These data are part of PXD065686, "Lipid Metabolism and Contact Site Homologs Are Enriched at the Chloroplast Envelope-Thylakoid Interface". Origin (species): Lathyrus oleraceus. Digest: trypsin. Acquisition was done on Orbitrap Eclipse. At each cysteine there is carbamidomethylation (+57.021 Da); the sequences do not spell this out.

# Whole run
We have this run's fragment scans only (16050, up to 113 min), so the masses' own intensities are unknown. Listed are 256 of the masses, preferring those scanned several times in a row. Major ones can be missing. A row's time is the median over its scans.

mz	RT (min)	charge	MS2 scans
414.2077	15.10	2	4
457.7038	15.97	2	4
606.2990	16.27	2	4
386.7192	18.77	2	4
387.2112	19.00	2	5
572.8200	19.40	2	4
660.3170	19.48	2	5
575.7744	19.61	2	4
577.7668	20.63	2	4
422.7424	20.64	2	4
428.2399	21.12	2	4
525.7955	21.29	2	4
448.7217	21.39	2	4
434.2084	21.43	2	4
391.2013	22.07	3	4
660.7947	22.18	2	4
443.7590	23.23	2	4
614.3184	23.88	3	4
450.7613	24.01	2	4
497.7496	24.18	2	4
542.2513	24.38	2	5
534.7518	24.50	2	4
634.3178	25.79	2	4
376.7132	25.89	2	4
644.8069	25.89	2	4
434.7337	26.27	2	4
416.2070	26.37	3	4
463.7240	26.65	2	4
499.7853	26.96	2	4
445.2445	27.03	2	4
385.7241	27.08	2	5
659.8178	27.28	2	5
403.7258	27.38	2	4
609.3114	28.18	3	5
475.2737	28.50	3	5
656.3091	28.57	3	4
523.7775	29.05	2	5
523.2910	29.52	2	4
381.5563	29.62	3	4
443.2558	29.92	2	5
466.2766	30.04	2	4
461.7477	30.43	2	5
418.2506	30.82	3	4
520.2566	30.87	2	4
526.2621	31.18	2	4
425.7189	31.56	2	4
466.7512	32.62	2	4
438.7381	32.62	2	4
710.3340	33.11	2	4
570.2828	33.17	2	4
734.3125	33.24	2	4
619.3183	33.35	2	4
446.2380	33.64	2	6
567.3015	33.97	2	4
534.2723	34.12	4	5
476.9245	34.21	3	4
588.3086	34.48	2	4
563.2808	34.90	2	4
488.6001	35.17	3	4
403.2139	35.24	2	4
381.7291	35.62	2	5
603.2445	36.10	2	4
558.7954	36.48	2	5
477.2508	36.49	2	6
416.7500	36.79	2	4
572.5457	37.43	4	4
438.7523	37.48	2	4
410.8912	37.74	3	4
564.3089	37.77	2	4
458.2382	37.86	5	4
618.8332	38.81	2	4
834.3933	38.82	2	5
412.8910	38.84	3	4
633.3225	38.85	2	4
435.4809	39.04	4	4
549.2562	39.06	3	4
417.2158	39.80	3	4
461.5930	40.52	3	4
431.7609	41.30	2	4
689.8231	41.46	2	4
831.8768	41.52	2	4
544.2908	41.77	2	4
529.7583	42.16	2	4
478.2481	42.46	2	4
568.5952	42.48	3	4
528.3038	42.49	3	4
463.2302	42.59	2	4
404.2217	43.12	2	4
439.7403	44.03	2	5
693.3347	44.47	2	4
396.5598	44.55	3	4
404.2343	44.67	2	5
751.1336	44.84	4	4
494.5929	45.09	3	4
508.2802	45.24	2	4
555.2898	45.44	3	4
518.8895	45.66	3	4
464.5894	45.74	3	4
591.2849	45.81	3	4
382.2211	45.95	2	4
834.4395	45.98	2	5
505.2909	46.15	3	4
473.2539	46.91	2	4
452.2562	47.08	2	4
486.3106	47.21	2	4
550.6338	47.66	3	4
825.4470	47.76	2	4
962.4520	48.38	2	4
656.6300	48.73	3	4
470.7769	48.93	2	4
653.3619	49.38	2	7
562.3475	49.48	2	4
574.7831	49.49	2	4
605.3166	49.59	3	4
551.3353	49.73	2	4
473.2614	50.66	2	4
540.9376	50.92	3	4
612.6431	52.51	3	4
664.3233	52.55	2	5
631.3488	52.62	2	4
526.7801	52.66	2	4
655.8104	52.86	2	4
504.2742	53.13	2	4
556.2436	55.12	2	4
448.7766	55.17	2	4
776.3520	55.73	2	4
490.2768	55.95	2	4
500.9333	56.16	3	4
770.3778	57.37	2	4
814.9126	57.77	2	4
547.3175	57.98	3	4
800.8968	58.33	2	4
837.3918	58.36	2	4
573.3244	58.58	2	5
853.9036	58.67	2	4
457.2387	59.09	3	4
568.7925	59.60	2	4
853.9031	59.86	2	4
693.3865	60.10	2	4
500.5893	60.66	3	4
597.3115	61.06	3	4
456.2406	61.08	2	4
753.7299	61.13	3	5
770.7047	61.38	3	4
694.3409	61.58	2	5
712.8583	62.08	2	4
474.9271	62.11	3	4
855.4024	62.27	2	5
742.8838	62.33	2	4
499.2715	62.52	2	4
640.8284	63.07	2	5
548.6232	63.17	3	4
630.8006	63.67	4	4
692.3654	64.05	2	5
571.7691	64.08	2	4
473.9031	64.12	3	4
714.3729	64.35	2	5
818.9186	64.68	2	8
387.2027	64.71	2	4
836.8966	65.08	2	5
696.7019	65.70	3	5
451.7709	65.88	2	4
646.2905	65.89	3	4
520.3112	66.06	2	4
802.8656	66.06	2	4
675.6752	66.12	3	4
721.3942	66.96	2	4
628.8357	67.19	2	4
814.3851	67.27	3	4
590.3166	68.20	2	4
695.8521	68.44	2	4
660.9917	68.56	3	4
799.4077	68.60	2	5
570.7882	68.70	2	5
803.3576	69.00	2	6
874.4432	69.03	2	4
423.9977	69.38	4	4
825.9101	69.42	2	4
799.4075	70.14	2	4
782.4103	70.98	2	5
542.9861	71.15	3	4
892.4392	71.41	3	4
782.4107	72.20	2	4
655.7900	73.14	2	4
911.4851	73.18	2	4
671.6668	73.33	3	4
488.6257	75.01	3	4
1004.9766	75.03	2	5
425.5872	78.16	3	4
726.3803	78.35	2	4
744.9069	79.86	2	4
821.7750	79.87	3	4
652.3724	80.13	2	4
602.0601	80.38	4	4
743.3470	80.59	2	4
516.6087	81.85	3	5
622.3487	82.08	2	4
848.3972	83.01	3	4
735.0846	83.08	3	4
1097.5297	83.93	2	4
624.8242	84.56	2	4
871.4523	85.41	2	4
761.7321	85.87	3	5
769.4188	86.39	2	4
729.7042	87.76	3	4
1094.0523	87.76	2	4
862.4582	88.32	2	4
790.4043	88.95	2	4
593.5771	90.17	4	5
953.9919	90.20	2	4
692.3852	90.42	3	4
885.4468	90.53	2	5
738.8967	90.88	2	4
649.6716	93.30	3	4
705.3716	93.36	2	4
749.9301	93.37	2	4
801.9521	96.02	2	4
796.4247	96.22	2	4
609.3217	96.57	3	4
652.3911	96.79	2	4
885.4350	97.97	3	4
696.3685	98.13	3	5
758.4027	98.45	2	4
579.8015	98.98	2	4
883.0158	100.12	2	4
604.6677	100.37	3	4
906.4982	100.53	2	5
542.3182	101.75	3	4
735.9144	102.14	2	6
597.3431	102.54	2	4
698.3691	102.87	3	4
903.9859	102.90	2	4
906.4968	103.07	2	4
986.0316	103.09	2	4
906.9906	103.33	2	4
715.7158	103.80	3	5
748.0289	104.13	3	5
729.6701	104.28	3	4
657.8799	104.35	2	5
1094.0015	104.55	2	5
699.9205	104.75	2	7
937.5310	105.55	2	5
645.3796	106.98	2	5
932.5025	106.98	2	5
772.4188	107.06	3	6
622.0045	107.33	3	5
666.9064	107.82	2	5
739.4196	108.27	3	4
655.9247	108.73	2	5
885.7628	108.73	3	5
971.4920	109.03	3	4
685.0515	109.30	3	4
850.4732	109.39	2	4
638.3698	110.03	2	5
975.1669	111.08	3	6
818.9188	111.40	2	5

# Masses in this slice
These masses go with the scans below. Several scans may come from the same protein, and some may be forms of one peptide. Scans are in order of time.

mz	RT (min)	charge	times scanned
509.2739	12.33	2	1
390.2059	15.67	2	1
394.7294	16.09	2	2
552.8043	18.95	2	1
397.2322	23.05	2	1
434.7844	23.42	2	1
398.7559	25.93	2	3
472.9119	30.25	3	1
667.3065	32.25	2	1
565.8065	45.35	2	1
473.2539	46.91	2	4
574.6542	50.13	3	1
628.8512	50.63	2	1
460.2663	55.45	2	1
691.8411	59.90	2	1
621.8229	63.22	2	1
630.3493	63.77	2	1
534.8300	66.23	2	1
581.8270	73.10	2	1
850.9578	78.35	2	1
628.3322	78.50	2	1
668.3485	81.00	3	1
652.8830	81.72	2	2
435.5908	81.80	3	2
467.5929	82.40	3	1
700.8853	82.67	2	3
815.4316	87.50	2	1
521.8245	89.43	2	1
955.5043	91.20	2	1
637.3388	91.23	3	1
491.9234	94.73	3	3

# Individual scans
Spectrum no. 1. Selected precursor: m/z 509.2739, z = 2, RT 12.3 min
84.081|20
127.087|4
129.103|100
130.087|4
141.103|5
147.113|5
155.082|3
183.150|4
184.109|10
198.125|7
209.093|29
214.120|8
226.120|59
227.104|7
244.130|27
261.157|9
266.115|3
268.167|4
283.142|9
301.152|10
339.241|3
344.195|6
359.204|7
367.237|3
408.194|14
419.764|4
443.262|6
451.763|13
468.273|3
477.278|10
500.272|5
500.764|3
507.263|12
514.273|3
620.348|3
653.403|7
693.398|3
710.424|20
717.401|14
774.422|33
Peptide call: DKGPIVM(ox)NK
P(correct): 99%
From: Armadillo-like repeats domain-containing protein (KIW84_063209, A0A9D4W7Y8)
Ion assignments:
147.113,y(1)
261.157,y(2)
408.194,y(3)
507.263,y(4)
620.348,y(5)
717.401,y(6)
359.204,y(6)(2+)
774.422,y(7)
451.763,y(8)(2+)
244.130,b(2)
301.152,b(3)
129.103,y(1)-H2O
130.087,y(1)-NH3
344.195,y(3)-CH4SO
443.262,y(4)-CH4SO
653.403,y(6)-CH4SO
710.424,y(7)-CH4SO
419.764,y(8)-CH4SO(2+)
226.120,b(2)-H2O
227.104,b(2)-NH3
283.142,b(3)-H2O
693.398,b(7)-CH4SO
477.278,parent-CH4SO(2+)
500.272,parent-H2O(2+)
500.764,parent-NH3(2+)
127.087,internal GP-CO
155.082,internal GP
268.167,internal GPI
367.237,internal GPIV
84.081,K-NH3 immonium

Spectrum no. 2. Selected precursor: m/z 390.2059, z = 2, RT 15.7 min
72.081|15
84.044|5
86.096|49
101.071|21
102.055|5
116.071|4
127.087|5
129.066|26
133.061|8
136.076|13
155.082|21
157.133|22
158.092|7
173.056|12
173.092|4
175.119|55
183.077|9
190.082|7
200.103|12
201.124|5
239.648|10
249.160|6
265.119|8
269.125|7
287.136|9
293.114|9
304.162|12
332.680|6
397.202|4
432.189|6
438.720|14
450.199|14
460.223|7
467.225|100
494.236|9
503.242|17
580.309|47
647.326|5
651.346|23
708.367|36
Peptide call: AGAIYER
P(correct): 99%
From: argininosuccinate synthase (KIW84_042023, A0A9D4XBQ5)
Ion assignments:
175.119,y(1)
304.162,y(2)
467.225,y(3)
580.309,y(4)
651.346,y(5)
708.367,y(6)
129.066,b(2)
200.103,b(3)
158.092,y(1)-NH3
287.136,y(2)-NH3
450.199,y(3)-NH3
101.071,a(2)
265.119,internal YE-CO
293.114,internal YE
84.044,E-H2O immonium
86.096,L/I immonium
102.055,E immonium
136.076,Y immonium

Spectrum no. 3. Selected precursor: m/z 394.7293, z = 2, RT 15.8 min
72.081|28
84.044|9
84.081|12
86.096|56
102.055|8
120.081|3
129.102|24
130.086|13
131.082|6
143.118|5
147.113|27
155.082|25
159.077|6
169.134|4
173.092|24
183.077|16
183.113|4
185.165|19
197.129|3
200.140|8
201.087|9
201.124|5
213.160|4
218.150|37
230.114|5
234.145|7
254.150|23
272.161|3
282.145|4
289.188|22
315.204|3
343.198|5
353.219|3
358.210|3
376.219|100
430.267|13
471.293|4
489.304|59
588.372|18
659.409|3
Peptide call: EAVISAAK
P(correct): 99%
From: transketolase (KIW84_066448, A0A9D4WI64)
Ion assignments:
147.113,y(1)
218.150,y(2)
289.188,y(3)
376.219,y(4)
489.304,y(5)
588.372,y(6)
659.409,y(7)
201.087,b(2)
129.102,y(1)-H2O
130.086,y(1)-NH3
200.140,y(2)-H2O
201.124,y(2)-NH3
358.210,y(4)-H2O
471.293,y(5)-H2O
183.077,b(2)-H2O
282.145,b(3)-H2O
102.055,a(1)
173.092,a(2)
272.161,a(3)
131.082,internal SA-CO
159.077,internal SA
185.165,internal VI-CO
213.160,internal VI
230.114,internal SAA
343.198,internal ISAA
72.081,V immonium
84.044,E-H2O immonium
84.081,K-NH3 immonium
86.096,L/I immonium

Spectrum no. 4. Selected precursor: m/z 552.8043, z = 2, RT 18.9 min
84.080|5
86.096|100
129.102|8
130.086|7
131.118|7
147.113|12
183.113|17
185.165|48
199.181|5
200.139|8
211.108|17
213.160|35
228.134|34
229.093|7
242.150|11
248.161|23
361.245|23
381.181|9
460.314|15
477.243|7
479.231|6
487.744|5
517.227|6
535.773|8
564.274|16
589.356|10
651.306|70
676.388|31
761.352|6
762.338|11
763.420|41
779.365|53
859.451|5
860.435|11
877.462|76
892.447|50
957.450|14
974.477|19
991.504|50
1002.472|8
Peptide call: VLLQSSSTNR
P(correct): 99%
From: Translocation and assembly module TamB C-terminal domain-containing protein (KIW84_060839, A0A9D4W2I9)
Ion assignments:
477.243,y(4)
564.274,y(5)
651.306,y(6)
779.365,y(7)
892.447,y(8)
213.160,b(2)
761.352,y(7)-H2O
762.338,y(7)-NH3
381.181,y(7)-H2O(2+)
185.165,a(2)
242.150,internal LQ
86.096,L/I immonium

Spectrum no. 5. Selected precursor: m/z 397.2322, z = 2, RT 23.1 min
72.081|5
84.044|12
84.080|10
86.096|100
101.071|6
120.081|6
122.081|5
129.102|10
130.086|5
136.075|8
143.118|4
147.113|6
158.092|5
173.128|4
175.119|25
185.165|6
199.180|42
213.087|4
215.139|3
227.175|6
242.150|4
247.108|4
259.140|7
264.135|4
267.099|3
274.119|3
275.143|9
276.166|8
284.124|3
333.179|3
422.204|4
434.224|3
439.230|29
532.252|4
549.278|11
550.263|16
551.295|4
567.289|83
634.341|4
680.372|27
Peptide call: LLSGFTR
P(correct): 55%
From: tRNA (guanine(37)-N1)-methyltransferase (KIW84_056945, A0A9D5AM42), if the peptide is right
Ion assignments:
175.119,y(1)
276.166,y(2)
567.289,y(5)
680.372,y(6)
227.175,b(2)
158.092,y(1)-NH3
259.140,y(2)-NH3
549.278,y(5)-H2O
550.263,y(5)-NH3
275.143,y(5)-H2O(2+)
199.180,a(2)
86.096,L/I immonium
120.081,F immonium

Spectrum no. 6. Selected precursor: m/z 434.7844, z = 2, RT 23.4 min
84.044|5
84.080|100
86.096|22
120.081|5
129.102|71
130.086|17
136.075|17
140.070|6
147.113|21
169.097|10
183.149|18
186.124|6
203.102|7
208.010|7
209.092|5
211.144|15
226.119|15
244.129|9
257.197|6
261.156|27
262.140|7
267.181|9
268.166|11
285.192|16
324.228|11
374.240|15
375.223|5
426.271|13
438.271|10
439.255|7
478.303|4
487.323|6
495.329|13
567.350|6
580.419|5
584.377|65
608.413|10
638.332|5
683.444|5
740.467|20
Peptide call: KGVPLLNK
P(correct): 99%
From: Chaperone protein dnaJ A6 (KIW84_052724, A0A9D4WQT0)
Ion assignments:
147.113,y(1)
261.156,y(2)
374.240,y(3)
487.323,y(4)
584.377,y(5)
683.444,y(6)
740.467,y(7)
186.124,b(2)
285.192,b(3)
495.329,b(5)
608.413,b(6)
129.102,y(1)-H2O
130.086,y(1)-NH3
244.129,y(2)-NH3
567.350,y(5)-NH3
169.097,b(2)-NH3
267.181,b(3)-H2O
268.166,b(3)-NH3
478.303,b(5)-NH3
257.197,a(3)
580.419,a(6)
426.271,parent-NH3(2+)
183.149,internal PL-CO
211.144,internal PL
324.228,internal PLL
438.271,internal PLLN
84.080,K-NH3 immonium
86.096,L/I immonium

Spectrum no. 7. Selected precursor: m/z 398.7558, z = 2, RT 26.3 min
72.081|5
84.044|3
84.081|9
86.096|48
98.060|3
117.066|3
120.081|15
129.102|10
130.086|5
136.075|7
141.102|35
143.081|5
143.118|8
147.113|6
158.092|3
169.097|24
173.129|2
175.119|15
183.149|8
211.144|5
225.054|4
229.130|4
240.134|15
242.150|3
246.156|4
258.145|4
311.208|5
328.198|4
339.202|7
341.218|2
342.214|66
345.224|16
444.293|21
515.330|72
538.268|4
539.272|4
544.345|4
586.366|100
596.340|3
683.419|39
Peptide call: IPAAVVAR
P(correct): 99%
From: Protein RETICULATA-RELATED 4 (KIW84_073881, A0A9D4VSL0)
Ion assignments:
175.119,y(1)
246.156,y(2)
345.224,y(3)
444.293,y(4)
515.330,y(5)
586.366,y(6)
683.419,y(7)
342.214,y(7)(2+)
211.144,b(2)
158.092,y(1)-NH3
229.130,y(2)-NH3
328.198,y(3)-NH3
183.149,a(2)
141.102,internal PA-CO
143.081,internal AA
169.097,internal PA
240.134,internal PAA
242.150,internal AAV
339.202,internal PAAV
341.218,internal AAVV
72.081,V immonium
86.096,L/I immonium

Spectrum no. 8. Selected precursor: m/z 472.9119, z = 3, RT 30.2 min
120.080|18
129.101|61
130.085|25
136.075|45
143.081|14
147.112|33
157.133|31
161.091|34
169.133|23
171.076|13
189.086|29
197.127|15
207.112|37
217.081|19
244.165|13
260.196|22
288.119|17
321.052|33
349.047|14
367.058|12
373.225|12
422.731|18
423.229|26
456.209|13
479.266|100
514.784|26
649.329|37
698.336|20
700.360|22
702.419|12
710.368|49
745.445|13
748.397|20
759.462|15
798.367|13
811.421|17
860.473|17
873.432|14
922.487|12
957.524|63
Peptide call: TSEAAPDDKIELK
P(correct): 99%
From: Translocation and assembly module TamB C-terminal domain-containing protein (KIW84_060839, A0A9D4W2I9)
Ion assignments:
147.112,y(1)
260.196,y(2)
745.445,y(6)
373.225,y(6)(2+)
860.473,y(7)
957.524,y(8)
479.266,y(8)(2+)
514.784,y(9)(2+)
189.086,b(2)
129.101,y(1)-H2O
130.085,y(1)-NH3
649.329,y(12)-H2O(2+)
171.076,b(2)-H2O
161.091,a(2)
143.081,internal AA
217.081,internal SE
288.119,internal SEA
456.209,internal PDDK
698.336,internal PDDKIE

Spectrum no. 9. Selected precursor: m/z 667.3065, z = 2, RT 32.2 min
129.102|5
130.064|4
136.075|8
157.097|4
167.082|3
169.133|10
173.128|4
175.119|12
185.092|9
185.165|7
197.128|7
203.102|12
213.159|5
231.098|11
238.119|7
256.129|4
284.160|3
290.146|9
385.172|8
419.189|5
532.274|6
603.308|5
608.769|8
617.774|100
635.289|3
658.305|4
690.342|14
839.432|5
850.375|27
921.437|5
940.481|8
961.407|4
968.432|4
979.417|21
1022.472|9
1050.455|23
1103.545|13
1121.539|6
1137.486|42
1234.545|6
Peptide call: VPSAECSALEDR
P(correct): 99%
From: tRNA (guanine(37)-N1)-methyltransferase (KIW84_056945, A0A9D5AM42)
Ion assignments:
175.119,y(1)
290.146,y(2)
419.189,y(3)
532.274,y(4)
603.308,y(5)
690.342,y(6)
850.375,y(7)
979.417,y(8)
1050.455,y(9)
1137.486,y(10)
1234.545,y(11)
617.774,y(11)(2+)
197.128,b(2)
284.160,b(3)
961.407,y(8)-H2O
608.769,y(11)-H2O(2+)
169.133,a(2)
658.305,parent-H2O(2+)
157.097,internal PS-CO
167.082,internal PS-H2O
185.092,internal PS
238.119,internal PSA-H2O
256.129,internal PSA
385.172,internal PSAE

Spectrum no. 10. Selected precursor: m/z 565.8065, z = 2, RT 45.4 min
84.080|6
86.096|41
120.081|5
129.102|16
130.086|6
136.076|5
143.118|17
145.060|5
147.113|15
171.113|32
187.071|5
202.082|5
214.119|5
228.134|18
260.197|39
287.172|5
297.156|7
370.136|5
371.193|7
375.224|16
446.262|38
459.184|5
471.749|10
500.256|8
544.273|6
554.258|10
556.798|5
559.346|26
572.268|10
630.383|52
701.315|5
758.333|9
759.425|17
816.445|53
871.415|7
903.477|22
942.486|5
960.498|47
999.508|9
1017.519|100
Peptide call: LGGSGEAIADLK
P(correct): 99%
From: histidine--tRNA ligase (KIW84_031595, A0A9D4XR13)
Ion assignments:
147.113,y(1)
260.197,y(2)
375.224,y(3)
446.262,y(4)
559.346,y(5)
630.383,y(6)
759.425,y(7)
816.445,y(8)
903.477,y(9)
960.498,y(10)
1017.519,y(11)
171.113,b(2)
228.134,b(3)
572.268,b(7)
871.415,b(10)
129.102,y(1)-H2O
130.086,y(1)-NH3
942.486,y(10)-H2O
471.749,y(10)-H2O(2+)
999.508,y(11)-H2O
500.256,y(11)-H2O(2+)
297.156,b(4)-H2O
554.258,b(7)-H2O
143.118,a(2)
544.273,a(7)
556.798,parent-H2O(2+)
145.060,internal GS
187.071,internal GE
202.082,internal GGS
371.193,internal GEAI
84.080,K-NH3 immonium
86.096,L/I immonium

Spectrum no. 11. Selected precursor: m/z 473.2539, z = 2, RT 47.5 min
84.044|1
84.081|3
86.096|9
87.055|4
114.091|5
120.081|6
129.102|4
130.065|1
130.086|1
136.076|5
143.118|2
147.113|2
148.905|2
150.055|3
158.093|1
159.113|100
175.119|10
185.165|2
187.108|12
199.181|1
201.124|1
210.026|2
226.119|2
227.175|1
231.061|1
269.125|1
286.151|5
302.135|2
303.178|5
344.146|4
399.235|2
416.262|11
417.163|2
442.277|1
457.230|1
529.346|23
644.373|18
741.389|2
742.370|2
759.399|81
Peptide call: SVDDLLQR
P(correct): 99%
From: Armadillo-like repeats domain-containing protein (KIW84_063209, A0A9D4W7Y8)
Ion assignments:
175.119,y(1)
303.178,y(2)
416.262,y(3)
529.346,y(4)
644.373,y(5)
759.399,y(6)
187.108,b(2)
302.135,b(3)
417.163,b(4)
158.093,y(1)-NH3
286.151,y(2)-NH3
399.235,y(3)-NH3
741.389,y(6)-H2O
742.370,y(6)-NH3
159.113,a(2)
199.181,internal LL-CO
227.175,internal LL
231.061,internal DD
344.146,internal DDL
457.230,internal DDLL
84.044,Q-NH3 immonium
86.096,L/I immonium

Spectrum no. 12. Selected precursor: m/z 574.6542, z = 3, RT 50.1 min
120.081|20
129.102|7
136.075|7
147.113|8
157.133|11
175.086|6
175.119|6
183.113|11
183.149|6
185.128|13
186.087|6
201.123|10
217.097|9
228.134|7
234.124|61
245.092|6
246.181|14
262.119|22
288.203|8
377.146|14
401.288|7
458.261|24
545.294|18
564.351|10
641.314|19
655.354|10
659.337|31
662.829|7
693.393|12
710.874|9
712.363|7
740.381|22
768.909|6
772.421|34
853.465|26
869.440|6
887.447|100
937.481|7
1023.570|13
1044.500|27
Peptide call: unknown
Some peaks fit a peptide that may have been co-isolated: NFDLNSPDVK (2+), giving y(1) 147.113, y(2) 246.181, b(2) 262.119, b(3) 377.146, y(4) 458.261, y(5) 545.294, y(6) 659.337, y(7) 772.421, y(8) 887.447

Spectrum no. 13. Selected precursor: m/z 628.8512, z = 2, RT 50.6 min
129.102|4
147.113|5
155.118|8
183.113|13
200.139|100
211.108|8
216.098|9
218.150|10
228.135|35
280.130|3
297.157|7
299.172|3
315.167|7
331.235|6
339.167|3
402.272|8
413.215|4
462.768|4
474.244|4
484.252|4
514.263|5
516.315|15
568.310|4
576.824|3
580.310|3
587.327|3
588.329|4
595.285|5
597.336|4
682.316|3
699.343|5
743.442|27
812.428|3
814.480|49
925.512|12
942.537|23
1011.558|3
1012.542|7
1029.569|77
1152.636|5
Peptide call: NLSQANLNALAK
P(correct): 99%
From: transketolase (KIW84_066448, A0A9D4WI64)
Ion assignments:
147.113,y(1)
218.150,y(2)
331.235,y(3)
402.272,y(4)
516.315,y(5)
743.442,y(7)
814.480,y(8)
942.537,y(9)
1029.569,y(10)
228.135,b(2)
315.167,b(3)
514.263,b(5)
129.102,y(1)-H2O
925.512,y(9)-NH3
1011.558,y(10)-H2O
1012.542,y(10)-NH3
211.108,b(2)-NH3
297.157,b(3)-H2O
200.139,a(2)
216.098,internal SQ
299.172,internal ANL
413.215,internal ANLN

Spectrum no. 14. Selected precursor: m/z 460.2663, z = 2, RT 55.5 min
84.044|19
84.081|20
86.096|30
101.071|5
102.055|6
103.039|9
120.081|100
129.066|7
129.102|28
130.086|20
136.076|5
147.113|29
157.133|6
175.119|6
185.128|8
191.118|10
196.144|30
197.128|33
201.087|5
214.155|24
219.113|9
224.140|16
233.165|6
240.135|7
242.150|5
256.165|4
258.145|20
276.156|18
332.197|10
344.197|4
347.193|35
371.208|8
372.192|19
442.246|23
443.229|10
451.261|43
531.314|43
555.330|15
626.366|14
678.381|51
Peptide call: QLFALAEK
P(correct): 99%
From: histidine--tRNA ligase (KIW84_031595, A0A9D4XR13)
Ion assignments:
147.113,y(1)
276.156,y(2)
347.193,y(3)
531.314,y(5)
678.381,y(6)
242.150,b(2)
129.102,y(1)-H2O
130.086,y(1)-NH3
258.145,y(2)-H2O
224.140,b(2)-H2O
371.208,b(3)-H2O
372.192,b(3)-NH3
442.246,b(4)-H2O
443.229,b(4)-NH3
555.330,b(5)-H2O
626.366,b(6)-H2O
101.071,a(1)
214.155,a(2)
451.261,parent-H2O(2+)
157.133,internal AL-CO
185.128,internal AL
191.118,internal FA-CO
201.087,internal AE
219.113,internal FA
256.165,internal ALA
332.197,internal LFA
84.044,E-H2O immonium
84.081,K-NH3 immonium
86.096,L/I immonium
102.055,E immonium
120.081,F immonium

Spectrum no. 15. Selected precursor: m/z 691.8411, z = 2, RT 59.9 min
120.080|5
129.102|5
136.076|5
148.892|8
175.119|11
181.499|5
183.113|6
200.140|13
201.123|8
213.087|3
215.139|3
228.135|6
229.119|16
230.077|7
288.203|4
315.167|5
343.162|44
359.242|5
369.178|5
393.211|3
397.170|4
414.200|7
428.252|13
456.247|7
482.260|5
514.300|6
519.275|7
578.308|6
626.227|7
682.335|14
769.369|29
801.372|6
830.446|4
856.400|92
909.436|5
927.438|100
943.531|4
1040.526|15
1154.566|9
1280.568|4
Peptide call: LDNLASSYCALR
P(correct): 99%
From: aspartyl aminopeptidase (KIW84_064832, A0A9D5A9B4)
Ion assignments:
175.119,y(1)
288.203,y(2)
359.242,y(3)
519.275,y(4)
682.335,y(5)
769.369,y(6)
856.400,y(7)
927.438,y(8)
1040.526,y(9)
1154.566,y(10)
229.119,b(2)
343.162,b(3)
456.247,b(4)
909.436,y(8)-H2O
201.123,a(2)
315.167,a(3)
428.252,a(4)
200.140,internal NL-CO
228.135,internal NL
230.077,internal DN
414.200,internal DNLA
136.076,Y immonium

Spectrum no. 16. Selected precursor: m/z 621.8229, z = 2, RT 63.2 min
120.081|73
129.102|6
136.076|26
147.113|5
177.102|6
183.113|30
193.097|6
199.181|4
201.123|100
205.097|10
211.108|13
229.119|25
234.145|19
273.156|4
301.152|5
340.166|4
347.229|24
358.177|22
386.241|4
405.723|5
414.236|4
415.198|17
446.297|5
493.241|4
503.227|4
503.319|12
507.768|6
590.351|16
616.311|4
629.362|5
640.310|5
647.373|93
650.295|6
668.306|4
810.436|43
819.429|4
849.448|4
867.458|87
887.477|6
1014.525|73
Peptide call: EVFGYGSGVLSK
P(correct): 99%
From: Uncharacterized protein (KIW84_020886, A0A9D5B382)
Ion assignments:
147.113,y(1)
234.145,y(2)
347.229,y(3)
446.297,y(4)
503.319,y(5)
590.351,y(6)
647.373,y(7)
810.436,y(8)
405.723,y(8)(2+)
867.458,y(9)
1014.525,y(10)
507.768,y(10)(2+)
229.119,b(2)
129.102,y(1)-H2O
629.362,y(7)-H2O
849.448,y(9)-H2O
211.108,b(2)-H2O
358.177,b(3)-H2O
415.198,b(4)-H2O
201.123,a(2)
177.102,internal FG-CO
205.097,internal FG
301.152,internal GSGV
120.081,F immonium
136.076,Y immonium

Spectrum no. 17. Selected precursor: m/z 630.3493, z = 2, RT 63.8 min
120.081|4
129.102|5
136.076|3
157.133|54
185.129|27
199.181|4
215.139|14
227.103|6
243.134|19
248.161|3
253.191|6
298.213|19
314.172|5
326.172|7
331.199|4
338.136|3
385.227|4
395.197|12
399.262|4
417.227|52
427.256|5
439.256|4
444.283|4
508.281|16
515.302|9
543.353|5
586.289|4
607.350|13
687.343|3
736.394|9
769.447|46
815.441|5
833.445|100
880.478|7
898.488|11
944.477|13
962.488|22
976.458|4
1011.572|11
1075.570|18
Peptide call: AIIEPEVLM(ox)TK
P(correct): 99%
From: non-specific serine/threonine protein kinase (KIW84_043319, A0A9D4XEW3)
Ion assignments:
248.161,y(2)
395.197,y(3)
508.281,y(4)
607.350,y(5)
736.394,y(6)
833.445,y(7)
417.227,y(7)(2+)
962.488,y(8)
1075.570,y(9)
185.129,b(2)
298.213,b(3)
427.256,b(4)
129.102,y(1)-H2O
331.199,y(3)-CH4SO
444.283,y(4)-CH4SO
543.353,y(5)-CH4SO
769.447,y(7)-CH4SO
815.441,y(7)-H2O
385.227,y(7)-CH4SO(2+)
898.488,y(8)-CH4SO
944.477,y(8)-H2O
1011.572,y(9)-CH4SO
157.133,a(2)
399.262,a(4)
215.139,internal IE-CO
227.103,internal EP
243.134,internal IE
326.172,internal PEV
439.256,internal PEVL
586.289,internal PEVLM(ox)
687.343,internal PEVLM(ox)T

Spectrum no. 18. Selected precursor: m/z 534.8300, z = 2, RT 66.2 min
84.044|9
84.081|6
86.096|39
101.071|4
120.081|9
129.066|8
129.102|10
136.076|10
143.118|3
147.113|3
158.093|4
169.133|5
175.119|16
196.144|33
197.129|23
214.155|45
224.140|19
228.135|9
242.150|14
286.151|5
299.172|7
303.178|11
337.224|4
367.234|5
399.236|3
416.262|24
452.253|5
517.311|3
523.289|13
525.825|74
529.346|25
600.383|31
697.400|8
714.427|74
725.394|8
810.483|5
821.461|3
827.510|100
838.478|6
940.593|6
Peptide call: QIINALLQR
P(correct): 99%
From: non-specific serine/threonine protein kinase (KIW84_043319, A0A9D4XEW3)
Ion assignments:
175.119,y(1)
303.178,y(2)
416.262,y(3)
529.346,y(4)
600.383,y(5)
714.427,y(6)
827.510,y(7)
940.593,y(8)
242.150,b(2)
158.093,y(1)-NH3
286.151,y(2)-NH3
399.236,y(3)-NH3
697.400,y(6)-NH3
810.483,y(7)-NH3
224.140,b(2)-H2O
337.224,b(3)-H2O
452.253,b(4)-NH3
523.289,b(5)-NH3
101.071,a(1)
214.155,a(2)
525.825,parent-H2O(2+)
228.135,internal IN
299.172,internal INA
84.044,Q-NH3 immonium
86.096,L/I immonium

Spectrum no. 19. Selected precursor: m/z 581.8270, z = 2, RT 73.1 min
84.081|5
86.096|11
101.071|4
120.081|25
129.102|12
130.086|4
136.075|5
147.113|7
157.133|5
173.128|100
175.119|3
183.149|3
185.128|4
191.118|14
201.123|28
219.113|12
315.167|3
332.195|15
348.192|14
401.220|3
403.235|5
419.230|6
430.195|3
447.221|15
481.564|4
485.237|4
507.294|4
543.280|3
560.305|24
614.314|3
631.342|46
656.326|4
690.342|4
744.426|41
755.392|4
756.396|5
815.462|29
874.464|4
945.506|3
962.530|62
Peptide call: TVFALALDNAK
P(correct): 99%
From: Chlorophyllase (KIW84_010900, A0A9D4YM58)
Ion assignments:
147.113,y(1)
332.195,y(3)
447.221,y(4)
560.305,y(5)
631.342,y(6)
744.426,y(7)
815.462,y(8)
962.530,y(9)
201.123,b(2)
348.192,b(3)
419.230,b(4)
945.506,b(9)
129.102,y(1)-H2O
130.086,y(1)-NH3
315.167,y(3)-NH3
430.195,y(4)-NH3
543.280,y(5)-NH3
614.314,y(6)-NH3
401.220,b(4)-H2O
173.128,a(2)
157.133,internal AL-CO
185.128,internal AL
191.118,internal FA-CO
219.113,internal FA
403.235,internal FALA
84.081,K-NH3 immonium
86.096,L/I immonium
120.081,F immonium
Probably mixed in: KDSPLDVIAINDTGGVK (3+), giving b(6) 656.326, y(7) 690.342, b(7) 755.392, y(9) 874.464

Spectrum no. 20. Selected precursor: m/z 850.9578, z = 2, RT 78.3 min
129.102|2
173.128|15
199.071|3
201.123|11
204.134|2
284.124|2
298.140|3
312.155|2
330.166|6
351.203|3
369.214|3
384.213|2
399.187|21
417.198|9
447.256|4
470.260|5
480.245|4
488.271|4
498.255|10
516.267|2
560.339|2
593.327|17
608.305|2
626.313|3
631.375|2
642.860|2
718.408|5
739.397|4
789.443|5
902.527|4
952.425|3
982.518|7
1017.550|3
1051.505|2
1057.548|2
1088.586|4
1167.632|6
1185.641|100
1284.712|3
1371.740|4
Peptide call: SLESVPADLASAIKDGK
P(correct): 99%
From: Protein RETICULATA-RELATED 4 (KIW84_073881, A0A9D4VSL0)
Ion assignments:
204.134,y(2)
447.256,y(4)
560.339,y(5)
631.375,y(6)
718.408,y(7)
789.443,y(8)
902.527,y(9)
1017.550,y(10)
1088.586,y(11)
1185.641,y(12)
593.327,y(12)(2+)
1284.712,y(13)
642.860,y(13)(2+)
1371.740,y(14)
201.123,b(2)
330.166,b(3)
417.198,b(4)
516.267,b(5)
129.102,y(1)-H2O
1167.632,y(12)-H2O
312.155,b(3)-H2O
399.187,b(4)-H2O
498.255,b(5)-H2O
173.128,a(2)
488.271,a(5)
284.124,internal PAD

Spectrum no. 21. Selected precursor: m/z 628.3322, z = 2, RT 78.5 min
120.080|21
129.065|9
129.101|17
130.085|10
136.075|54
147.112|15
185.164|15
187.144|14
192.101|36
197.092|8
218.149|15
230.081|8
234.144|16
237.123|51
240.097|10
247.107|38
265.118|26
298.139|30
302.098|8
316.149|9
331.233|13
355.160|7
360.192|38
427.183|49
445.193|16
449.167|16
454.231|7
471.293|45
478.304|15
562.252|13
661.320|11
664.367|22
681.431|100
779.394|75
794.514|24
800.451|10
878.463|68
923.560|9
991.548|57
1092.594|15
Peptide call: YTLVDADFIAK
P(correct): 99%
From: Uncharacterized protein (KIW84_020886, A0A9D5B382)
Ion assignments:
147.112,y(1)
218.149,y(2)
331.233,y(3)
478.304,y(4)
664.367,y(6)
779.394,y(7)
878.463,y(8)
991.548,y(9)
1092.594,y(10)
265.118,b(2)
129.101,y(1)-H2O
130.085,y(1)-NH3
247.107,b(2)-H2O
360.192,b(3)-H2O
237.123,a(2)
302.098,internal DAD
449.167,internal DADF
120.080,F immonium
136.075,Y immonium

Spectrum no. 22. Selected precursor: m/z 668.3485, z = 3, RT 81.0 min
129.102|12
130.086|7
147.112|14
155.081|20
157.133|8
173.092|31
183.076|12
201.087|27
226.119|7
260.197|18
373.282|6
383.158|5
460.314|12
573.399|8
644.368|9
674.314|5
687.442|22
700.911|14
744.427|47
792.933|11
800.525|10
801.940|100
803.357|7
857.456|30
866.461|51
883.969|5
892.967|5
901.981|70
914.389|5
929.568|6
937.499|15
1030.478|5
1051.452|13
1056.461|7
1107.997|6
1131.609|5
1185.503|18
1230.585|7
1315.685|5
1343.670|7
Peptide call: EAAEDSLRSDELNLSILK
P(correct): 99%
From: Fructokinase-like 1 (KIW84_076637, A0A9D5A3R4)
Ion assignments:
147.112,y(1)
260.197,y(2)
373.282,y(3)
460.314,y(4)
573.399,y(5)
687.442,y(6)
800.525,y(7)
929.568,y(8)
644.368,y(11)(2+)
700.911,y(12)(2+)
744.427,y(13)(2+)
801.940,y(14)(2+)
866.461,y(15)(2+)
901.981,y(16)(2+)
937.499,y(17)(2+)
201.087,b(2)
129.102,y(1)-H2O
130.086,y(1)-NH3
792.933,y(14)-H2O(2+)
857.456,y(15)-H2O(2+)
892.967,y(16)-H2O(2+)
183.076,b(2)-H2O
383.158,b(4)-H2O
1056.461,b(10)-H2O
1185.503,b(11)-H2O
173.092,a(2)

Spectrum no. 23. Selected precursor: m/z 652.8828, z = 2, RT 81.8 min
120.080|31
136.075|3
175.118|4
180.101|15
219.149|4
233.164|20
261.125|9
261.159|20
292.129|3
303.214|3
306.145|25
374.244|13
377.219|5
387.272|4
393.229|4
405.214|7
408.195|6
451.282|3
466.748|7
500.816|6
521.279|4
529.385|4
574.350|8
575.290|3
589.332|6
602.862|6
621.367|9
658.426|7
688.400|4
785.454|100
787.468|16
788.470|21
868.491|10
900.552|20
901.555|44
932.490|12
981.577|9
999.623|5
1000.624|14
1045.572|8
Peptide call: TGFVLEEILRK
P(correct): 99%
From: Armadillo-like repeats domain-containing protein (KIW84_063209, A0A9D4W7Y8)
Ion assignments:
303.214,y(2)
529.385,y(4)
658.426,y(5)
787.468,y(6)
900.552,y(7)
999.623,y(8)
306.145,b(3)
405.214,b(4)
377.219,a(4)
120.080,F immonium
Probably mixed in: IFLM(ox)PVSDVIR (2+), giving y(1) 175.118, b(2) 261.159, b(3) 374.244, y(3) 387.272, b(4) 521.279, y(5) 589.332, y(6) 688.400, y(7) 785.454, y(8) 932.490, y(9) 1045.572

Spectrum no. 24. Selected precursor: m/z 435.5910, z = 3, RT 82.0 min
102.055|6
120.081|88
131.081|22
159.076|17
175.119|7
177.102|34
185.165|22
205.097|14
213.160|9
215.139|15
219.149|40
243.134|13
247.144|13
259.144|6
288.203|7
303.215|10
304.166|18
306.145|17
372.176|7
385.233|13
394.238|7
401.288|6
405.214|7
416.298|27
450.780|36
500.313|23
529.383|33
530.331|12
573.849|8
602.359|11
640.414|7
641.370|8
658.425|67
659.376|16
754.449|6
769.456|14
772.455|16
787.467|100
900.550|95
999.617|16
Same neutral mass as scan 23, at another charge and at about the same time. The peaks in common include scan 23's b(3), b(4), y(2), y(4), y(5), y(6), y(7) and y(8).
Peptide call: TGFVLEEILRK
P(correct): 99%
From: Armadillo-like repeats domain-containing protein (KIW84_063209, A0A9D4W7Y8)
Ion assignments:
303.215,y(2)
416.298,y(3)
529.383,y(4)
658.425,y(5)
787.467,y(6)
394.238,y(6)(2+)
900.550,y(7)
450.780,y(7)(2+)
999.617,y(8)
500.313,y(8)(2+)
573.849,y(9)(2+)
602.359,y(10)(2+)
159.076,b(2)
306.145,b(3)
405.214,b(4)
640.414,y(5)-H2O
769.456,y(6)-H2O
385.233,y(6)-H2O(2+)
131.081,a(2)
177.102,internal GF-CO
185.165,internal VL-CO
205.097,internal GF
213.160,internal VL
215.139,internal LE-CO
219.149,internal FV-CO
243.134,internal LE
247.144,internal FV
304.166,internal GFV
372.176,internal LEE
102.055,E immonium
120.081,F immonium

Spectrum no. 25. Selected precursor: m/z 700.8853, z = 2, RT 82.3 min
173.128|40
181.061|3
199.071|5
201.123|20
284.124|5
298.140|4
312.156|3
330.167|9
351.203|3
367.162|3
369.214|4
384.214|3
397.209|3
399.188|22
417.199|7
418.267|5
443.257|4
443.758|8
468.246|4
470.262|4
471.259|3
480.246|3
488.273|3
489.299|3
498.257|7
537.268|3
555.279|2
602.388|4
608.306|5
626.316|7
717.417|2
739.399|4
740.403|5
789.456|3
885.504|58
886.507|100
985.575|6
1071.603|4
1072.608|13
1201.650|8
Against scan 20, this peptide measures about 300.14 Da lighter. The peaks in common include that scan's b(2), b(3) and b(4). Moved by the same mass: that scan's y(7) to 418.267 (y(4) here), y(8) to 489.299 (y(5) here), y(9) to 602.388 (y(6) here), y(10) to 717.417 (y(7) here), y(12) to 885.504 (y(9) here).
Peptide call: SLESVPADLASAIK
P(correct): 99%
From: Protein RETICULATA-RELATED 4 (KIW84_073881, A0A9D4VSL0)
Ion assignments:
418.267,y(4)
489.299,y(5)
602.388,y(6)
717.417,y(7)
885.504,y(9)
443.257,y(9)(2+)
1071.603,y(11)
201.123,b(2)
330.167,b(3)
417.199,b(4)
312.156,b(3)-H2O
399.188,b(4)-H2O
498.257,b(5)-H2O
173.128,a(2)
284.124,internal PAD
397.209,internal PADL
468.246,internal PADLA
555.279,internal PADLAS

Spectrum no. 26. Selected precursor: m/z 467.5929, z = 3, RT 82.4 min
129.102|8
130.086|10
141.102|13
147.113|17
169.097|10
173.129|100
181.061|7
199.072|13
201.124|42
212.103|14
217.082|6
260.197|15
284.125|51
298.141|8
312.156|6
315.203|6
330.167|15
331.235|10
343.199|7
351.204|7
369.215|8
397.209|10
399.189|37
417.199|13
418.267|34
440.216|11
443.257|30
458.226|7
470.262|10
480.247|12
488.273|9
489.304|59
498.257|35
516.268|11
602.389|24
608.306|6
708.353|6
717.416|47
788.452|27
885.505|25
Same neutral mass as scan 25, at another charge and at about the same time. The peaks in common include that scan's b(3), b(4), y(4), y(5), y(6), y(7), y(9) and y(9)(2+).
Peptide call: SLESVPADLASAIK
P(correct): 99%
From: Protein RETICULATA-RELATED 4 (KIW84_073881, A0A9D4VSL0)
Ion assignments:
147.113,y(1)
260.197,y(2)
331.235,y(3)
418.267,y(4)
489.304,y(5)
602.389,y(6)
717.416,y(7)
788.452,y(8)
885.505,y(9)
443.257,y(9)(2+)
201.124,b(2)
330.167,b(3)
417.199,b(4)
516.268,b(5)
129.102,y(1)-H2O
130.086,y(1)-NH3
312.156,b(3)-H2O
399.189,b(4)-H2O
498.257,b(5)-H2O
173.129,a(2)
488.273,a(5)
141.102,internal PA-CO
169.097,internal PA
199.072,internal ES-H2O
217.082,internal ES
284.125,internal PAD
343.199,internal LASA
397.209,internal PADL

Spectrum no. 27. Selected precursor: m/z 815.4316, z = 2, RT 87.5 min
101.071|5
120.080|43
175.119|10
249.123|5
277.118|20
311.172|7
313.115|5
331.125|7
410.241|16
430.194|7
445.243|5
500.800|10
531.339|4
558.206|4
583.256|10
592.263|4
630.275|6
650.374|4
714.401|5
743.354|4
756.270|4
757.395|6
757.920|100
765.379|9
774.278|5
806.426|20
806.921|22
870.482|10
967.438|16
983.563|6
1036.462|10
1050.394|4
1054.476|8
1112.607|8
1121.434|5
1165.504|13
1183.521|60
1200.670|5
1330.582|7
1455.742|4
Peptide call: DSQVAEILNEISRR
P(correct): 99%
From: Armadillo-like repeats domain-containing protein (KIW84_063209, A0A9D4W7Y8)
Ion assignments:
175.119,y(1)
531.339,y(4)
500.800,y(8)(2+)
1200.670,y(10)
650.374,y(11)(2+)
714.401,y(12)(2+)
757.920,y(13)(2+)
331.125,b(3)
430.194,b(4)
630.275,b(6)
743.354,b(7)
1455.742,b(13)
757.395,y(6)-NH3
870.482,y(7)-NH3
983.563,y(8)-NH3
1112.607,y(9)-NH3
313.115,b(3)-H2O
806.426,parent-H2O(2+)
806.921,parent-NH3(2+)
101.071,Q immonium

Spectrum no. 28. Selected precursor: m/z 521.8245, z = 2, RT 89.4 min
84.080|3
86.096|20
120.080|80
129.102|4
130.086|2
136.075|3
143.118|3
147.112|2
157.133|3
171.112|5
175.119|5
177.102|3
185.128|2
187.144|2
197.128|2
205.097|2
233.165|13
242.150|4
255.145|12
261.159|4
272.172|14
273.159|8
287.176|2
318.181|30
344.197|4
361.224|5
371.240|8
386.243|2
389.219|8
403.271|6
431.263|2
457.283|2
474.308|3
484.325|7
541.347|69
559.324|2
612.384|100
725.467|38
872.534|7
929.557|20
Peptide call: LGFLAGLVPR
P(correct): 99%
From: V-type proton ATPase subunit a (KIW84_074228, A0A9D4VTH7)
Ion assignments:
175.119,y(1)
272.172,y(2)
371.240,y(3)
484.325,y(4)
541.347,y(5)
612.384,y(6)
725.467,y(7)
872.534,y(8)
929.557,y(9)
171.112,b(2)
318.181,b(3)
431.263,b(4)
559.324,b(6)
255.145,y(2)-NH3
143.118,a(2)
403.271,a(4)
157.133,internal LA-CO
177.102,internal GF-CO
185.128,internal LA
197.128,internal VP
205.097,internal GF
233.165,internal FL-CO
242.150,internal LAG
261.159,internal FL
389.219,internal GFLA
86.096,L/I immonium
120.080,F immonium

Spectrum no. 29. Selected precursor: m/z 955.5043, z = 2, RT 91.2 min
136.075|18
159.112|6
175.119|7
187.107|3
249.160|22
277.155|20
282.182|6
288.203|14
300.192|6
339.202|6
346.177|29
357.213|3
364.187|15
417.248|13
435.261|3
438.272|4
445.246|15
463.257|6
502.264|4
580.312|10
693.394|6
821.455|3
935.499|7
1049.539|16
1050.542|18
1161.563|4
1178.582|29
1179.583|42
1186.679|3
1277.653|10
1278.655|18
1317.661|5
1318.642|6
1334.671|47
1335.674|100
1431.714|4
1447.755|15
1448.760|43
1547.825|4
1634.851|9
Peptide call: YLSVLGVENNQLYELR
P(correct): 99%
From: PsbP domain-containing protein 1 (KIW84_030677, A0A9D5AUA0)
Ion assignments:
175.119,y(1)
288.203,y(2)
417.248,y(3)
580.312,y(4)
693.394,y(5)
821.455,y(6)
935.499,y(7)
1049.539,y(8)
1178.582,y(9)
1277.653,y(10)
1334.671,y(11)
1447.755,y(12)
277.155,b(2)
364.187,b(3)
463.257,b(4)
1161.563,y(9)-NH3
346.177,b(3)-H2O
445.246,b(4)-H2O
249.160,a(2)
435.261,a(4)
159.112,internal SV-CO
187.107,internal SV
282.182,internal LSV-H2O
300.192,internal LSV
357.213,internal SVLG
136.075,Y immonium
1050.542,y(8) isotope

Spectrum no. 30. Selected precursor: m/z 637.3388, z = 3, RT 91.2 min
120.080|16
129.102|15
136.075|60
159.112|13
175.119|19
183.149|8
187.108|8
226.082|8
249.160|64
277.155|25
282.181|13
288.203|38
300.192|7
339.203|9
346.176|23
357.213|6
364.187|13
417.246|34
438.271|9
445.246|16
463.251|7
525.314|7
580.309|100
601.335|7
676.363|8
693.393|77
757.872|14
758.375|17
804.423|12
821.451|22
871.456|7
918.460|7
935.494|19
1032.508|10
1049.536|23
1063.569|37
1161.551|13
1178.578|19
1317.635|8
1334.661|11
The same neutral mass as scan 29, in a different charge state and at about the same time. The peaks in common include scan 29's y(3), y(4), y(5), y(6), y(7), y(8), y(9) and y(11).
Peptide call: YLSVLGVENNQLYELR
P(correct): 99%
From: PsbP domain-containing protein 1 (KIW84_030677, A0A9D5AUA0)
Ion assignments:
175.119,y(1)
288.203,y(2)
417.246,y(3)
580.309,y(4)
693.393,y(5)
821.451,y(6)
935.494,y(7)
1049.536,y(8)
1178.578,y(9)
1334.661,y(11)
277.155,b(2)
364.187,b(3)
463.251,b(4)
676.363,y(5)-NH3
804.423,y(6)-NH3
918.460,y(7)-NH3
1032.508,y(8)-NH3
1161.551,y(9)-NH3
1317.635,y(11)-NH3
346.176,b(3)-H2O
445.246,b(4)-H2O
249.160,a(2)
159.112,internal SV-CO
187.108,internal SV
282.181,internal LSV-H2O
300.192,internal LSV
357.213,internal SVLG
136.075,Y immonium

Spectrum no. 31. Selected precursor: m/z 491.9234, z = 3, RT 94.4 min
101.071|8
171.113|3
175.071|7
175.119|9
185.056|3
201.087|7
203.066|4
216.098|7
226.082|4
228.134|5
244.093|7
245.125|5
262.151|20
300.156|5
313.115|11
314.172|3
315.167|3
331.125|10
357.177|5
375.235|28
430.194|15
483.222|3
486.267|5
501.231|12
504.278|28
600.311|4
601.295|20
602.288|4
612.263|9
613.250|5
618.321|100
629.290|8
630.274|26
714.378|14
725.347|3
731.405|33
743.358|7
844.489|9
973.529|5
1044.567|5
Against scan 27, the neutral mass is about 156.10 Da lighter. Recurring here: that scan's b(3), b(4), b(6), b(7) and y(1). Moved by the same mass: scan 27's y(4) to 375.235 (y(3) here), y(10) to 1044.567 (y(9) here).
Peptide call: DSQVAEILNEISR
P(correct): 99%
From: Armadillo-like repeats domain-containing protein (KIW84_063209, A0A9D4W7Y8)
Ion assignments:
175.119,y(1)
262.151,y(2)
375.235,y(3)
504.278,y(4)
618.321,y(5)
731.405,y(6)
844.489,y(7)
973.529,y(8)
1044.567,y(9)
203.066,b(2)
331.125,b(3)
430.194,b(4)
501.231,b(5)
630.274,b(6)
743.358,b(7)
245.125,y(2)-NH3
486.267,y(4)-H2O
600.311,y(5)-H2O
601.295,y(5)-NH3
714.378,y(6)-NH3
185.056,b(2)-H2O
313.115,b(3)-H2O
483.222,b(5)-H2O
612.263,b(6)-H2O
613.250,b(6)-NH3
725.347,b(7)-H2O
175.071,a(2)
171.113,internal VA
201.087,internal AE
216.098,internal SQ
226.082,internal NE-H2O
228.134,internal QV
244.093,internal NE
300.156,internal VAE
314.172,internal AEI
315.167,internal SQV
357.177,internal LNE
101.071,Q immonium

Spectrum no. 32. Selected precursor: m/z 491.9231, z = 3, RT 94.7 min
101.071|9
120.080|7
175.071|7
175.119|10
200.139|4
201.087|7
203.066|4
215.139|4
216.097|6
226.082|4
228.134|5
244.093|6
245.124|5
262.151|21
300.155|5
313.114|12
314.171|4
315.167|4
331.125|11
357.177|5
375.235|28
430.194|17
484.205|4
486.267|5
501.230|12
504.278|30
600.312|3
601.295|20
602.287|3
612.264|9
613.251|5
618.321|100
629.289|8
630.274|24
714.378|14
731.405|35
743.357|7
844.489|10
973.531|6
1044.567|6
The same precursor as scan 31 and at about the same time. The peaks in common include that scan's y(2), y(3), y(4), y(5), y(6), y(7), y(8) and y(9).
Peptide call: DSQVAEILNEISR
P(correct): 99%
From: Armadillo-like repeats domain-containing protein (KIW84_063209, A0A9D4W7Y8)
Ion assignments:
175.119,y(1)
262.151,y(2)
375.235,y(3)
504.278,y(4)
618.321,y(5)
731.405,y(6)
844.489,y(7)
973.531,y(8)
1044.567,y(9)
203.066,b(2)
331.125,b(3)
430.194,b(4)
501.230,b(5)
630.274,b(6)
743.357,b(7)
245.124,y(2)-NH3
486.267,y(4)-H2O
600.312,y(5)-H2O
601.295,y(5)-NH3
714.378,y(6)-NH3
313.114,b(3)-H2O
484.205,b(5)-NH3
612.264,b(6)-H2O
613.251,b(6)-NH3
175.071,a(2)
200.139,internal QV-CO
201.087,internal AE
216.097,internal SQ
226.082,internal NE-H2O
228.134,internal QV
244.093,internal NE
300.155,internal VAE
314.171,internal AEI
315.167,internal SQV
357.177,internal LNE
101.071,Q immonium

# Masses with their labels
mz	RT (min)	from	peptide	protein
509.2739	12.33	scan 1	DKGPIVM(ox)NK	Armadillo-like repeats domain-containing protein (A0A9D4W7Y8)
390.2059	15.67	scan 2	AGAIYER	argininosuccinate synthase (A0A9D4XBQ5)
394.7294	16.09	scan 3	EAVISAAK	transketolase (A0A9D4WI64)
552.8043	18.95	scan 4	VLLQSSSTNR	Translocation and assembly module TamB C-terminal domain-containing protein (A0A9D4W2I9)
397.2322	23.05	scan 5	LLSGFTR (uncertain)	tRNA (guanine(37)-N1)-methyltransferase (A0A9D5AM42), if the peptide is right
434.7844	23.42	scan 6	KGVPLLNK	Chaperone protein dnaJ A6 (A0A9D4WQT0)
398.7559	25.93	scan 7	IPAAVVAR	Protein RETICULATA-RELATED 4 (A0A9D4VSL0)
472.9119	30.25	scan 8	TSEAAPDDKIELK	Translocation and assembly module TamB C-terminal domain-containing protein (A0A9D4W2I9)
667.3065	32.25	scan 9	VPSAECSALEDR	tRNA (guanine(37)-N1)-methyltransferase (A0A9D5AM42)
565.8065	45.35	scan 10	LGGSGEAIADLK	histidine--tRNA ligase (A0A9D4XR13)
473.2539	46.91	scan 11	SVDDLLQR	Armadillo-like repeats domain-containing protein (A0A9D4W7Y8)
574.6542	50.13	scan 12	unknown	-
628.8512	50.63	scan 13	NLSQANLNALAK	transketolase (A0A9D4WI64)
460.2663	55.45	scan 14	QLFALAEK	histidine--tRNA ligase (A0A9D4XR13)
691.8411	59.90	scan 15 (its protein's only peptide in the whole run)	LDNLASSYCALR	aspartyl aminopeptidase (A0A9D5A9B4) (rests on one peptide)
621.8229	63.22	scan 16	EVFGYGSGVLSK	Uncharacterized protein (A0A9D5B382)
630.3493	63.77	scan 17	AIIEPEVLM(ox)TK	non-specific serine/threonine protein kinase (A0A9D4XEW3)
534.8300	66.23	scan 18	QIINALLQR	non-specific serine/threonine protein kinase (A0A9D4XEW3)
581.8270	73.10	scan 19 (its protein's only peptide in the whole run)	TVFALALDNAK	Chlorophyllase (A0A9D4YM58) (rests on one peptide)
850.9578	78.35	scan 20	SLESVPADLASAIKDGK	Protein RETICULATA-RELATED 4 (A0A9D4VSL0)
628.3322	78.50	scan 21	YTLVDADFIAK	Uncharacterized protein (A0A9D5B382)
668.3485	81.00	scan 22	EAAEDSLRSDELNLSILK	Fructokinase-like 1 (A0A9D5A3R4)
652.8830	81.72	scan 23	TGFVLEEILRK	Armadillo-like repeats domain-containing protein (A0A9D4W7Y8)
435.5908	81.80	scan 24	TGFVLEEILRK	Armadillo-like repeats domain-containing protein (A0A9D4W7Y8)
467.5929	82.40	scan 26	SLESVPADLASAIK	Protein RETICULATA-RELATED 4 (A0A9D4VSL0)
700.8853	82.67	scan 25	SLESVPADLASAIK	Protein RETICULATA-RELATED 4 (A0A9D4VSL0)
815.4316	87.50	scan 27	DSQVAEILNEISRR	Armadillo-like repeats domain-containing protein (A0A9D4W7Y8)
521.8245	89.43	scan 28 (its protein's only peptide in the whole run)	LGFLAGLVPR	V-type proton ATPase subunit a (A0A9D4VTH7) (rests on one peptide)
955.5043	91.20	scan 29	YLSVLGVENNQLYELR	PsbP domain-containing protein 1 (A0A9D5AUA0)
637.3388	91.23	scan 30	YLSVLGVENNQLYELR	PsbP domain-containing protein 1 (A0A9D5AUA0)
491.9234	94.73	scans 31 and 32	DSQVAEILNEISR	Armadillo-like repeats domain-containing protein (A0A9D4W7Y8)

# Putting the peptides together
- Scans 1, 11, 23, 24, 27, 31 and 32: 5 peptides of Armadillo-like repeats domain-containing protein (KIW84_063209, A0A9D4W7Y8). These scans cover residues 158-165, 182-192, 222-235 and 239-247 of its 330 residues.
- Scans 3 and 13: 2 peptides of transketolase (KIW84_066448, A0A9D4WI64). These scans cover residues 430-441 and 726-733 of its 739 residues.
- Scans 4 and 8: 2 peptides of Translocation and assembly module TamB C-terminal domain-containing protein (KIW84_060839, A0A9D4W2I9). These scans cover residues 1783-1795 and 2158-2167 of its 2178 residues.
- Scans 7, 20, 25 and 26: 3 peptides of Protein RETICULATA-RELATED 4 (KIW84_073881, A0A9D4VSL0). These scans cover residues 114-138 of its 382 residues.
- Scans 10 and 14: 2 peptides of histidine--tRNA ligase (KIW84_031595, A0A9D4XR13). These scans cover residues 335-354 of its 523 residues.
- Scans 16 and 21: 2 peptides of Uncharacterized protein (KIW84_020886, A0A9D5B382). These scans cover residues 77-87 and 183-194 of its 578 residues.
- Scans 17 and 18: 2 peptides of non-specific serine/threonine protein kinase (KIW84_043319, A0A9D4XEW3). These scans cover residues 364-374 and 851-859 of its 929 residues.